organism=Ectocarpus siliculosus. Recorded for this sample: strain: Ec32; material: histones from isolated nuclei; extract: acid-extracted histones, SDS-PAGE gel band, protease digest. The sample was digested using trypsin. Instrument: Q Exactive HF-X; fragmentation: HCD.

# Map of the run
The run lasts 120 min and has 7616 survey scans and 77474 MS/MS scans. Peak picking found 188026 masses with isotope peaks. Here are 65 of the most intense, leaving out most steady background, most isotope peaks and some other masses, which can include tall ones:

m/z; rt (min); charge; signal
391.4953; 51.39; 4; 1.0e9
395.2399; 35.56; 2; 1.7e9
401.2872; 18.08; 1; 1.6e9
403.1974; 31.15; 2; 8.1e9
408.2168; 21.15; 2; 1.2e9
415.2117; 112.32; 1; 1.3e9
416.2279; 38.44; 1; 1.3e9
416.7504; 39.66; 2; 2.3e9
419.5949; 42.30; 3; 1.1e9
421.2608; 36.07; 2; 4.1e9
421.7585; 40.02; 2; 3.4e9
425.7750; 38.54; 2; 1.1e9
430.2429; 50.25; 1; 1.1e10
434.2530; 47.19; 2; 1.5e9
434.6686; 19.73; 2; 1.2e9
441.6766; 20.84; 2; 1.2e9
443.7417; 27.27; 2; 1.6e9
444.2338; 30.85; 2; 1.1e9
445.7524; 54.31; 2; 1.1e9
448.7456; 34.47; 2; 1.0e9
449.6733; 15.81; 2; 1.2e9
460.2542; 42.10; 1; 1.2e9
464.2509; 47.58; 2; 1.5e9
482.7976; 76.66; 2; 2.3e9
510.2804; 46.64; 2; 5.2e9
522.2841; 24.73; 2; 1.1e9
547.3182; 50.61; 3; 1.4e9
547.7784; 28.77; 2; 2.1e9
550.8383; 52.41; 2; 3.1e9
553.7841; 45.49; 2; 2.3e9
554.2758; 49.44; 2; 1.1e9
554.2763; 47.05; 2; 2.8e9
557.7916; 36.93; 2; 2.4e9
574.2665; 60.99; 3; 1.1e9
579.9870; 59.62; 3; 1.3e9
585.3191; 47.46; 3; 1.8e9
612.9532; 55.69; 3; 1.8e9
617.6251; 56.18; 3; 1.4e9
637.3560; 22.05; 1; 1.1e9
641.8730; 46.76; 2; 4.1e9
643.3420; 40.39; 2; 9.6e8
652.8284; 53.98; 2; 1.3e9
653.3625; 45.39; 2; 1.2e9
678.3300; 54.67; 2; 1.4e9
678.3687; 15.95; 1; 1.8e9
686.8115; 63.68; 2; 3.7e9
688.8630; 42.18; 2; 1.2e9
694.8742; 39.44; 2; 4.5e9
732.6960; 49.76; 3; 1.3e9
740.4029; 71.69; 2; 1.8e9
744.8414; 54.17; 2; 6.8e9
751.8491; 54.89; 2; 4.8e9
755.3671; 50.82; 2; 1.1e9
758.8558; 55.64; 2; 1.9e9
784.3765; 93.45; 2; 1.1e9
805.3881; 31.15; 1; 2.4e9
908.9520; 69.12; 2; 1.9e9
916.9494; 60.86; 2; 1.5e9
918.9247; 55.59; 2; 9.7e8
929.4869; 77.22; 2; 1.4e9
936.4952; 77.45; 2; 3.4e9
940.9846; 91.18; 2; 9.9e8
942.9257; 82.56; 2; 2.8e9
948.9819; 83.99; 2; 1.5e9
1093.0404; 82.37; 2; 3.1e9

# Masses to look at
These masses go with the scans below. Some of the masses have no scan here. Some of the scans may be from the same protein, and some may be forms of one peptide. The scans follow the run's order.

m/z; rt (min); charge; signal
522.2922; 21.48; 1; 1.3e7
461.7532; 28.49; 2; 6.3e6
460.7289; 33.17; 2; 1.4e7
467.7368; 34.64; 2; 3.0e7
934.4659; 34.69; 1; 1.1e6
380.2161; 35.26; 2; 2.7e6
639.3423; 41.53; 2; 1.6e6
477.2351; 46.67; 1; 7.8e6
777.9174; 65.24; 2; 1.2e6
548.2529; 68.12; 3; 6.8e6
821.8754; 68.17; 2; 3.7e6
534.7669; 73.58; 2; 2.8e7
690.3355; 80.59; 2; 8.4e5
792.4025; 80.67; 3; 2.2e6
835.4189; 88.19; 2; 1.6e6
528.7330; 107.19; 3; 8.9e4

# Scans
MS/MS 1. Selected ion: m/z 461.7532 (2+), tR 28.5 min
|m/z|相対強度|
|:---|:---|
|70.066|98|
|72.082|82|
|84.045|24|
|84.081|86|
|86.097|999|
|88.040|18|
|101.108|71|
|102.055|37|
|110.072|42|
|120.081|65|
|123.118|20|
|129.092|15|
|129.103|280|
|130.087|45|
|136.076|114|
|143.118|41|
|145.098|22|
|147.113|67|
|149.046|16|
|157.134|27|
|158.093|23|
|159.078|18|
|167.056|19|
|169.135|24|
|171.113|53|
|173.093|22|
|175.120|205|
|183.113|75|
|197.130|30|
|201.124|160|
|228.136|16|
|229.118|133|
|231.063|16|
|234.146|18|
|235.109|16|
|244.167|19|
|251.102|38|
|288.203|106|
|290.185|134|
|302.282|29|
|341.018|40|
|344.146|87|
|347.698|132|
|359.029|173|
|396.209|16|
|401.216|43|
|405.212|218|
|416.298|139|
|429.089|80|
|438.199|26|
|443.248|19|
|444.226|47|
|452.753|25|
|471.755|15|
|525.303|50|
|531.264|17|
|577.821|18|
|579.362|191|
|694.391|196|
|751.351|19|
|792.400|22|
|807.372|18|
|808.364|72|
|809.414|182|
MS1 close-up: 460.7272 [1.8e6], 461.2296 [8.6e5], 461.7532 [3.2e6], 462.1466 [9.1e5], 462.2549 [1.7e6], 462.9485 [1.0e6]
Identified fragments: 175.120 = y1, 288.203 = y2, 416.298 = y3, 579.362 = y4, 290.185 = y4²⁺, 694.391 = y5, 347.698 = y5²⁺, 809.414 = y6, 405.212 = y6²⁺, 229.118 = b2, 344.146 = b3, 158.093 = y1-NH3, 396.209 = y6-H2O²⁺, 201.124 = a2, 452.753 = parent-H2O²⁺, 231.063 = int(DD), 84.081 = K-NH3 immonium, 86.097 = L/I immonium, 88.040 = D immonium, 101.108 = K immonium, 136.076 = Y immonium
What it could be:
1. LDDYKLR (99%)

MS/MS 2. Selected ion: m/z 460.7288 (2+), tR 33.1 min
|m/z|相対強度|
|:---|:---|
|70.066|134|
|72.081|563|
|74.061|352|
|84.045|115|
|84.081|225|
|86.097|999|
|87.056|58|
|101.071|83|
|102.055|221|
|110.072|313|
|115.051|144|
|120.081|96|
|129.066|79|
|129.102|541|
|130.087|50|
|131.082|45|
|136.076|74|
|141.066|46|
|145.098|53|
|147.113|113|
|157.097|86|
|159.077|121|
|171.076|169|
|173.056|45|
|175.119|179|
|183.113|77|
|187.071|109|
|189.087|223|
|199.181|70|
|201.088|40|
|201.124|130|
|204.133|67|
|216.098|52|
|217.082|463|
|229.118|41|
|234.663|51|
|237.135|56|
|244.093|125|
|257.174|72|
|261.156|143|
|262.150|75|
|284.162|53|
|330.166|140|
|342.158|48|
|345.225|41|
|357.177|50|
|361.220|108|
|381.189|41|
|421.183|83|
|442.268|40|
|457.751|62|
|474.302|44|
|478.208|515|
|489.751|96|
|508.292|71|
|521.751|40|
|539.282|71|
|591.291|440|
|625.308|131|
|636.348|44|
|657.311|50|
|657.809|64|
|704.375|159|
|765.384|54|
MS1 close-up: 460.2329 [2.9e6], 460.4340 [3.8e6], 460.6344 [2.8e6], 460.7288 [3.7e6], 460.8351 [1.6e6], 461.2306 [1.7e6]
Identified fragments: 147.113 = y1, 204.133 = y2, 261.156 = y3, 421.183 = y4, 478.208 = y5, 591.291 = y6, 704.375 = y7, 217.082 = b2, 330.166 = b3, 129.102 = y1-H2O, 130.087 = y1-NH3, 74.061 = a1, 189.087 = a2, 87.056 = int(GG-CO), 115.051 = int(GG), 201.124 = int(DI-CO), 229.118 = int(DI), 84.081 = K-NH3 immonium, 86.097 = L/I immonium
What it could be:
1. TDILGC[Carbamidomethyl]GGK (99%)

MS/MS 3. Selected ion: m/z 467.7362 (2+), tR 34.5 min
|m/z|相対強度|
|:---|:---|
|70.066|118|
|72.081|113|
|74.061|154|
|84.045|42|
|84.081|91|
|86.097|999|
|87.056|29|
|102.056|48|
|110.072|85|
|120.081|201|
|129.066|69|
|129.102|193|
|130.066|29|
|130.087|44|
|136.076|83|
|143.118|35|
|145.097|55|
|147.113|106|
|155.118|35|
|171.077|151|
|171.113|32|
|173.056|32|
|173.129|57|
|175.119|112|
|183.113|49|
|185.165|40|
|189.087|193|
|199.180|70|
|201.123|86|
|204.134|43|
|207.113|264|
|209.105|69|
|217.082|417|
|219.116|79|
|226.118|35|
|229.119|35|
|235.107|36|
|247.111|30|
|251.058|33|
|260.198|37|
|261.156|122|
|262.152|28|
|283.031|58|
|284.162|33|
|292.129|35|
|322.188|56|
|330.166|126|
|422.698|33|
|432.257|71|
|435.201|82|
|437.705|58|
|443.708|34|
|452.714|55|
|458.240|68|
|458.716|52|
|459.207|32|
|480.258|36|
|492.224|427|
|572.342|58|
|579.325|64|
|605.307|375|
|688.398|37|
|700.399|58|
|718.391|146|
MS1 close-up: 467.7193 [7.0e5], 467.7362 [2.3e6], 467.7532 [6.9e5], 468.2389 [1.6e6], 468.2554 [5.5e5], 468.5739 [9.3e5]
Compared with scan 2, the neutral mass is about 14.01 Da heavier. The peaks in common include that scan's b2, b3, y1, y2 and y3. Shifted by that mass: scan 2's y4 to 435.201, y5 to 492.224, y6 to 605.307, y7 to 718.391.
Identified fragments: 147.113 = y1, 204.134 = y2, 261.156 = y3, 435.201 = y4, 492.224 = y5, 605.307 = y6, 718.391 = y7, 217.082 = b2, 330.166 = b3, 129.102 = y1-H2O, 130.087 = y1-NH3, 74.061 = a1, 189.087 = a2, 143.118 = int(LG-CO), 171.113 = int(LG), 201.123 = int(DI-CO), 229.119 = int(DI), 458.240 = int(ILGC[Propionamide]), 84.081 = K-NH3 immonium, 86.097 = L/I immonium
What it could be:
1. TDILGC[Propionamide]GGK (90%)

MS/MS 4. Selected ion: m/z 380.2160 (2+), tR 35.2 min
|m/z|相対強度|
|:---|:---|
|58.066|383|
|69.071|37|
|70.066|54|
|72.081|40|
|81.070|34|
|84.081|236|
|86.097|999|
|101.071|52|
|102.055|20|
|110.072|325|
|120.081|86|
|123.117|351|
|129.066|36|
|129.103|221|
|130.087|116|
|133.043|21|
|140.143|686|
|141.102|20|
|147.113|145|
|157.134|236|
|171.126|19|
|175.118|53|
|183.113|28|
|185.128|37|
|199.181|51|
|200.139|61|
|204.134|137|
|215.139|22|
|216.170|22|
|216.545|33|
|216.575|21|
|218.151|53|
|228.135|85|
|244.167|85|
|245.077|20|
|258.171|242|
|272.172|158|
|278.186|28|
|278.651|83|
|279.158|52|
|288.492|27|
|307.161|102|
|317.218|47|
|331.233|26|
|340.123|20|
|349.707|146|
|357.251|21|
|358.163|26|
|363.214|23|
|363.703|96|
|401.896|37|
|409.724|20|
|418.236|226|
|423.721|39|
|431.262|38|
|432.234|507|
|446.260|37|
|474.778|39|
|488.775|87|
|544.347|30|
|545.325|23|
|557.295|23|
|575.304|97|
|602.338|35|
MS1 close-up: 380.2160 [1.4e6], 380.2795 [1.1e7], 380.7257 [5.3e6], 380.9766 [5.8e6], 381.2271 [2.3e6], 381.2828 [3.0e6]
Identified fragments: 147.113 = y1, 218.151 = y2, 331.233 = y3, 446.260 = y4, 575.304 = y5, 185.128 = b2, 129.103 = y1-H2O, 130.087 = y1-NH3, 200.139 = y2-H2O, 557.295 = y5-H2O, 157.134 = a2, 358.163 = int(LED), 84.081 = K-NH3 immonium, 86.097 = L/I immonium, 102.055 = E immonium
What it could be:
1. ALEDLAK (80%)

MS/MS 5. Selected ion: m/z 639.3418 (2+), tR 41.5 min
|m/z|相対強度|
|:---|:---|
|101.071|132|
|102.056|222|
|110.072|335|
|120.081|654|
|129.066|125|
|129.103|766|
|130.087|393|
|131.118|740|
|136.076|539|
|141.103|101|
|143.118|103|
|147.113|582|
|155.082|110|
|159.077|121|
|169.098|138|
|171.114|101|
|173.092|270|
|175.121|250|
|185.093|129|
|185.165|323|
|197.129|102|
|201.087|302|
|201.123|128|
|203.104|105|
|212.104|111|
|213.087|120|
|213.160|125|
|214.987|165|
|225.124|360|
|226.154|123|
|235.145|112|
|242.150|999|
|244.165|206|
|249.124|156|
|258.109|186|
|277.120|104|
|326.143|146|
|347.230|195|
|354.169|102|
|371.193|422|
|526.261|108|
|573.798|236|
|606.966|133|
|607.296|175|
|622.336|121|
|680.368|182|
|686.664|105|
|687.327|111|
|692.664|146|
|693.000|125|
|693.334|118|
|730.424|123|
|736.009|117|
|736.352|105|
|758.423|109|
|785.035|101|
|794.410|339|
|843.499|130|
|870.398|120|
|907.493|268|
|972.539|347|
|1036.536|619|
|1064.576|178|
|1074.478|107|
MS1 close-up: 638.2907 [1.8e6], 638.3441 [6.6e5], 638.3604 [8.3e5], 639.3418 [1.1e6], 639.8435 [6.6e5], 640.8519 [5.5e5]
Identified fragments: 147.113 = y1, 347.230 = y3, 680.368 = y6, 794.410 = y7, 907.493 = y8, 1036.536 = y9, 242.150 = b2, 371.193 = b3, 129.103 = y1-H2O, 130.087 = y1-NH3, 843.499 = y8-CH4SO, 972.539 = y9-CH4SO, 573.798 = y10-H2O²⁺, 225.124 = b2-NH3, 354.169 = b3-NH3, 101.071 = Q immonium, 102.056 = E immonium
What it could be:
1. LQELNSM[Oxidation]VTVK (99%)

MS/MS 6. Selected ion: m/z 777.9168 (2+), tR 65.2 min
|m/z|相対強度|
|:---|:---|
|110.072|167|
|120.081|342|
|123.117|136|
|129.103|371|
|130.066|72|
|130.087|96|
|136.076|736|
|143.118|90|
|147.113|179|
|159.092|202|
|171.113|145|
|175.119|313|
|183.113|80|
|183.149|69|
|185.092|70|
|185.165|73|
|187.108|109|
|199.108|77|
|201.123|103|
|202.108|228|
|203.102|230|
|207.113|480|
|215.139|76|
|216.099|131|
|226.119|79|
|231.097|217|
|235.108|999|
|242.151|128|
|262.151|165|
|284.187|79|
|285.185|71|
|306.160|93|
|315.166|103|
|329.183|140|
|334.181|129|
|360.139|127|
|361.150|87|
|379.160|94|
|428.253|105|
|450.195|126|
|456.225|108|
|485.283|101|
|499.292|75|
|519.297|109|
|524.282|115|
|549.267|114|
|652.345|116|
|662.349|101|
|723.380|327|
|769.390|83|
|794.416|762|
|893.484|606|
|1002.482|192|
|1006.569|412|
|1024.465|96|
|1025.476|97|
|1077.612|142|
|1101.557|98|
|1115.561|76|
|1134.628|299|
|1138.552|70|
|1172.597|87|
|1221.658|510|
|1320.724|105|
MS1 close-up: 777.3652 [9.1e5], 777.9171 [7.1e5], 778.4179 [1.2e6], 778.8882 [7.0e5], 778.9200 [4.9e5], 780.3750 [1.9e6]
Identified fragments: 175.119 = y1, 262.151 = y2, 524.282 = y4, 652.345 = y5, 723.380 = y6, 794.416 = y7, 893.484 = y8, 1006.569 = y9, 1077.612 = y10, 1134.628 = y11, 1221.658 = y12, 1320.724 = y13, 235.108 = b2, 549.267 = b6, 662.349 = b7, 207.113 = a2, 143.118 = int(AV-CO), 171.113 = int(AV), 187.108 = int(VS), 216.099 = int(SGA), 242.151 = int(GAL), 315.166 = int(AVSG), 329.183 = int(SGAL), 136.076 = Y immonium
What it could be:
1. YAVSGALVAAQYVSR (99%)

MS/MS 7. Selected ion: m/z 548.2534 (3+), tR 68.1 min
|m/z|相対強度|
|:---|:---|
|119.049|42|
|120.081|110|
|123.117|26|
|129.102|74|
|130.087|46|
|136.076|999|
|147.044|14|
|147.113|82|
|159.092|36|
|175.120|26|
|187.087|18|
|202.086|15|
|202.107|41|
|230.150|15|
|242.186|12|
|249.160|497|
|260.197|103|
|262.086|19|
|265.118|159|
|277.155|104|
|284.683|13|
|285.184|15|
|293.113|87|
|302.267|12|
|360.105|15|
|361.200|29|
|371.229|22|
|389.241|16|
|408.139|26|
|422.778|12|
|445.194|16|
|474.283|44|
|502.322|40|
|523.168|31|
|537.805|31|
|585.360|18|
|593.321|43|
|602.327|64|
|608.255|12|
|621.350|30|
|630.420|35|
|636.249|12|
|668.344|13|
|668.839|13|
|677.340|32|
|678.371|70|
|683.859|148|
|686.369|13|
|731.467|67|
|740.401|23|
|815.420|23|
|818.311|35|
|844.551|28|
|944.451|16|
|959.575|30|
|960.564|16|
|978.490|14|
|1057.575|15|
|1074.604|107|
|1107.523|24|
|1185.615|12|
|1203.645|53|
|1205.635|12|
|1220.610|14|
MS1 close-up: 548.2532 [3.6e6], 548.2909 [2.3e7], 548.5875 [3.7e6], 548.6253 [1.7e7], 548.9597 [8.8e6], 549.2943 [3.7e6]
Identified fragments: none made
What it could be: not identified

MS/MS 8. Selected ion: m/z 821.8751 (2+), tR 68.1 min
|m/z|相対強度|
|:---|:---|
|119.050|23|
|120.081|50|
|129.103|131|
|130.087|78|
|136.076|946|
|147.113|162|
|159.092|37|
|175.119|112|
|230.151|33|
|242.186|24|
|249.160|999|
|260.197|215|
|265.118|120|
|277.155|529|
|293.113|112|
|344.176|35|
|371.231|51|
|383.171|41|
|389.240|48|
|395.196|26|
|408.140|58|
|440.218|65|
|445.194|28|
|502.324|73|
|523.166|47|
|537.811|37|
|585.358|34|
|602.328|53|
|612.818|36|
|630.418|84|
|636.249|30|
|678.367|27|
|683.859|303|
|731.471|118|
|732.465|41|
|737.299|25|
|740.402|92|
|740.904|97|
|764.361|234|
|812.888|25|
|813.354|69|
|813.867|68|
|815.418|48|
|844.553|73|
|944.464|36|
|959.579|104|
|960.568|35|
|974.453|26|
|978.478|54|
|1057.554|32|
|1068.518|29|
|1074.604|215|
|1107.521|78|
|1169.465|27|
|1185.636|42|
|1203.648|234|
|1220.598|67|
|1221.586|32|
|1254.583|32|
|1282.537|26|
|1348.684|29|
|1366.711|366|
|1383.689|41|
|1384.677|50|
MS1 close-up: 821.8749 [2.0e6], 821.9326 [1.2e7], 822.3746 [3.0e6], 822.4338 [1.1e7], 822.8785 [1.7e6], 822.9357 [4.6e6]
Identified fragments: none made
What it could be: no confident match

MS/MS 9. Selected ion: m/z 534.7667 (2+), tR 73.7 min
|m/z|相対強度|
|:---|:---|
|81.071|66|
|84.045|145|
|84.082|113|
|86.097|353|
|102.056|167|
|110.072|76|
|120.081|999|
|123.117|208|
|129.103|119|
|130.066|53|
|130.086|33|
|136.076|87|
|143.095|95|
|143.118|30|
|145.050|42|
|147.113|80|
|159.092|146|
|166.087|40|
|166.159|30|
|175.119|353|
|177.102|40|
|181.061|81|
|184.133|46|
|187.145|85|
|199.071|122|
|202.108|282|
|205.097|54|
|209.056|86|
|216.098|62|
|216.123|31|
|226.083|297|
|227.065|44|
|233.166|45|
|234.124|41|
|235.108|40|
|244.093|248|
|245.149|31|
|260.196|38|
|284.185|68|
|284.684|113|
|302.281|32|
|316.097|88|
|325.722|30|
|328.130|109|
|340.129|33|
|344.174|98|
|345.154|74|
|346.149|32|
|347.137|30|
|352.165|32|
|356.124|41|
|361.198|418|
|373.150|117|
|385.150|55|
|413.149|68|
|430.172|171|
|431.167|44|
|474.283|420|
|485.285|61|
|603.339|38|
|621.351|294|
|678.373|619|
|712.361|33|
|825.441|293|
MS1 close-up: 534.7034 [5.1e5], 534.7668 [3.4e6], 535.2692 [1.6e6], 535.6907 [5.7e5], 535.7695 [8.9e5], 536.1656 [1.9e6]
Identified fragments: 175.119 = y1, 361.198 = y2, 474.283 = y3, 621.351 = y4, 678.373 = y5, 825.441 = y6, 244.093 = b2, 344.174 = y2-NH3, 603.339 = y4-H2O, 226.083 = b2-H2O, 227.065 = b2-NH3, 373.150 = b3-H2O, 430.172 = b4-H2O, 102.056 = a1, 216.098 = a2, 177.102 = int(FG-CO), 205.097 = int(FG), 352.165 = int(FGF), 84.045 = E-H2O immonium, 86.097 = L/I immonium, 120.081 = F immonium, 159.092 = W immonium
What it could be:
1. ENFGFIWR (99%)

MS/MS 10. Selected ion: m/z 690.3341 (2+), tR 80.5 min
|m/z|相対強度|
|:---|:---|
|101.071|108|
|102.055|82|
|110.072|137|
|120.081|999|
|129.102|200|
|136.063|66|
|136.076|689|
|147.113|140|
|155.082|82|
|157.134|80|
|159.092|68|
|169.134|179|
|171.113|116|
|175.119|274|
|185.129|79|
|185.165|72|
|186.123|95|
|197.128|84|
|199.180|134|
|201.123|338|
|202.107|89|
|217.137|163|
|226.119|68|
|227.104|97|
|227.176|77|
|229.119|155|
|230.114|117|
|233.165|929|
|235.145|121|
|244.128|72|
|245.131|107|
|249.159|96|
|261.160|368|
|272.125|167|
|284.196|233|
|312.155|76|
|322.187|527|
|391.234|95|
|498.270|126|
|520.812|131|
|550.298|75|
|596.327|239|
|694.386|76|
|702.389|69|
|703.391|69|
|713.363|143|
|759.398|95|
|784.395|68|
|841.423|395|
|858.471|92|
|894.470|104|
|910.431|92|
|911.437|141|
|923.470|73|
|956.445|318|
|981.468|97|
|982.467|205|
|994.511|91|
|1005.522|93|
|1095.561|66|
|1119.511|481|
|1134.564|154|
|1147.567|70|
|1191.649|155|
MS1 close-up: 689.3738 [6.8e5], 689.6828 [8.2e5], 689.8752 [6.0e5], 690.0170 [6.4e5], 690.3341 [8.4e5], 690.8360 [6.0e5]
Identified fragments: none made
What it could be: unknown

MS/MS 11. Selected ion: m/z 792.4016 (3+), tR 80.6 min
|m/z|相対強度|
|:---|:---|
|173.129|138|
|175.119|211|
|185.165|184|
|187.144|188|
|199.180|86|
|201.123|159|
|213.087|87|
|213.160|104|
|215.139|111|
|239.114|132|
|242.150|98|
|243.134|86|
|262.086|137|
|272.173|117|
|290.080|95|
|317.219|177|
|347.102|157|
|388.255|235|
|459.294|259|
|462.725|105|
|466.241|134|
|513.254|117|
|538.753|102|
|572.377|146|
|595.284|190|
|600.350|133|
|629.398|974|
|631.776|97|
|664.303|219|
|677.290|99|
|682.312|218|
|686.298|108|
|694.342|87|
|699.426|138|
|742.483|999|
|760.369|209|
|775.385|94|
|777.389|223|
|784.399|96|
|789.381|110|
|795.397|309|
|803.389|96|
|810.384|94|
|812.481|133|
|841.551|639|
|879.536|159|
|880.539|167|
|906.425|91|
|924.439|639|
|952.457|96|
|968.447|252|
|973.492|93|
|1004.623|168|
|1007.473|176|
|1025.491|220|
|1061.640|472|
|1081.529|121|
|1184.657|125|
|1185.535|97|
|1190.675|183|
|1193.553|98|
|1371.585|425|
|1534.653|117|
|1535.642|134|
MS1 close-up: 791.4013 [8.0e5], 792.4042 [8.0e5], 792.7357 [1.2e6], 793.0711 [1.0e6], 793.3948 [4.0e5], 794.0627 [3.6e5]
Identified fragments: 317.219 = y3, 388.255 = y4, 459.294 = y5, 572.377 = y6, 629.398 = y7, 742.483 = y8, 841.551 = y9, 1004.623 = y10, 1061.640 = y11, 1190.675 = y12, 239.114 = b2, 466.241 = b4, 595.284 = b5, 682.312 = b6, 795.397 = b7, 924.439 = b8, 462.725 = b8²⁺, 1025.491 = b9, 513.254 = b9²⁺, 1185.535 = b10, 1371.585 = b12, 686.298 = b12²⁺, 1534.653 = b13, 664.303 = b6-H2O, 777.389 = b7-H2O, 906.425 = b8-H2O, 1007.473 = b9-H2O, 677.290 = b12-H2O²⁺, 173.129 = int(TV-CO), 185.165 = int(VI-CO), 201.123 = int(TV), 213.160 = int(VI), 215.139 = int(LE-CO), 242.150 = int(GLA), 243.134 = int(LE), 262.086 = int(TC[Carbamidomethyl]), 290.080 = int(C[Carbamidomethyl]E), 347.102 = int(C[Carbamidomethyl]EG)
What it could be:
1. HTVQESLETC[Carbamidomethyl]EGYVIGLAAGLK (99%)

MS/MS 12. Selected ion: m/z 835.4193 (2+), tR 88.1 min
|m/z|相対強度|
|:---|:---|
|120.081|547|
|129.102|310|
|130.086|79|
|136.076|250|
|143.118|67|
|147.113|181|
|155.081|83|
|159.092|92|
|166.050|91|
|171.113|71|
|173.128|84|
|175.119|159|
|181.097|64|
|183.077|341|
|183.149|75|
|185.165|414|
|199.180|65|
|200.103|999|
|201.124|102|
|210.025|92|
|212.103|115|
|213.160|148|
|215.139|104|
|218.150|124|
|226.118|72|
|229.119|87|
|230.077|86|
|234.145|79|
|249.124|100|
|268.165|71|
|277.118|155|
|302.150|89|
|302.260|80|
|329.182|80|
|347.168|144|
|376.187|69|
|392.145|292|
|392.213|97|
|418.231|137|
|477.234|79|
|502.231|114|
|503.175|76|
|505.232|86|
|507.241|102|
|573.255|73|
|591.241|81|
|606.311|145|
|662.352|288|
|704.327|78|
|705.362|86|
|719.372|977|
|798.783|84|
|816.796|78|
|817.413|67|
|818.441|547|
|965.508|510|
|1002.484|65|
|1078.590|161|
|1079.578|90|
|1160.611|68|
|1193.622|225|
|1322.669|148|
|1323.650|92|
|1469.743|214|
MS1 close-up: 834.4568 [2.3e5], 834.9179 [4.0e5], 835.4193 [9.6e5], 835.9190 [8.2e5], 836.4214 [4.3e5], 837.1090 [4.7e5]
Identified fragments: 147.113 = y1, 218.150 = y2, 418.231 = y4, 662.352 = y6, 719.372 = y7, 818.441 = y8, 965.508 = y9, 1078.590 = y10, 1193.622 = y11, 1322.669 = y12, 1469.743 = y13, 200.103 = b2, 347.168 = b3, 591.241 = b5, 704.327 = b6, 129.102 = y1-H2O, 130.086 = y1-NH3, 201.124 = y2-NH3, 329.182 = y3-H2O, 183.077 = b2-NH3, 155.081 = int(GP), 229.119 = int(DL), 249.124 = int(FE-CO), 277.118 = int(FE), 302.150 = int(GPF), 376.187 = int(DLF), 392.145 = int(FED), 505.232 = int(FEDL), 120.081 = F immonium
What it could be:
1. AQFEDLFVGPFAEAK as its M+1 isotope (99%)

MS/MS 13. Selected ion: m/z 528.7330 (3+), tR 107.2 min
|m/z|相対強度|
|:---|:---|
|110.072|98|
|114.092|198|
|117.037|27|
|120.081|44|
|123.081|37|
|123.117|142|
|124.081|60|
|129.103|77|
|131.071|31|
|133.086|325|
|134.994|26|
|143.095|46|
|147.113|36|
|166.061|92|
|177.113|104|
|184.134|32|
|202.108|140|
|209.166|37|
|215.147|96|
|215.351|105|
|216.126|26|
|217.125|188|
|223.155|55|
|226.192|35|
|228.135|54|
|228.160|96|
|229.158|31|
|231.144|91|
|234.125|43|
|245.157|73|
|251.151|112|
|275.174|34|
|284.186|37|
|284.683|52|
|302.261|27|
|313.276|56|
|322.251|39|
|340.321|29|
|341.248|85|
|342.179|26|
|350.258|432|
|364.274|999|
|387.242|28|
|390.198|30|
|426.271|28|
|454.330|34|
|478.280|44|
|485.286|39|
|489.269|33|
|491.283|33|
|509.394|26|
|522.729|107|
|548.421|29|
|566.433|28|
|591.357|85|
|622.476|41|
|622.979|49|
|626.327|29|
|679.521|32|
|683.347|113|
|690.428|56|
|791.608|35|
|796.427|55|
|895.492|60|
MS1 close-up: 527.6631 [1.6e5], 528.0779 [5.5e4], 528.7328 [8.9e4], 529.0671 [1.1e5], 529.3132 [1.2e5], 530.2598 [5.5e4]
Identified fragments: none made
What it could be: unidentified

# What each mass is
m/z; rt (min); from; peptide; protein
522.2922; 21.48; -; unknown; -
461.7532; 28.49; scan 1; LDDYKLR; Uncharacterized protein (D7FQW4)
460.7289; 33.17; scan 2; TDILGC[Carbamidomethyl]GGK; Uncharacterized protein (D7FQW4)
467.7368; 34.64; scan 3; TDILGC[Propionamide]GGK; Uncharacterized protein (D7FQW4)
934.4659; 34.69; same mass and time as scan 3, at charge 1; TDILGC[Propionamide]GGK; Uncharacterized protein (D7FQW4)
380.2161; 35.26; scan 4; ALEDLAK (uncertain); E1 ubiquitin-activating enzyme (D7FXX1), if the peptide is right
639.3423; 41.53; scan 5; LQELNSM[Oxidation]VTVK; E1 ubiquitin-activating enzyme (D7FXX1)
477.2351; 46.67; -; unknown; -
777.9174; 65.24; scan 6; YAVSGALVAAQYVSR; Uncharacterized protein (D7FQW4)
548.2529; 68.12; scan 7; unknown; -
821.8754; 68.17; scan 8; unknown; -
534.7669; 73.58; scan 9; ENFGFIWR; Uncharacterized protein (D7FQW4)
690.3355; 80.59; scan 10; unknown; -
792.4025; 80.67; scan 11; HTVQESLETC[Carbamidomethyl]EGYVIGLAAGLK; Uncharacterized protein (D7FQW4)
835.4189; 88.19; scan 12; AQFEDLFVGPFAEAK as its M+1 isotope; E1 ubiquitin-activating enzyme (D7FXX1)
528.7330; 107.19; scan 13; unknown; -

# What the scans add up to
- Scans 1, 2, 3, 6, 9 and 11: 5 peptides of Uncharacterized protein (Esi_0209_0036, D7FQW4). These scans cover residues 135-158, 164-170, 175-182 and 189-210 of its 214 residues.
- Scans 5 and 12: 2 peptides of E1 ubiquitin-activating enzyme (Esi_0334_0024, D7FXX1). These scans cover residues 105-115 and 670-684 of its 1086 residues. Scan 4 may belong here too.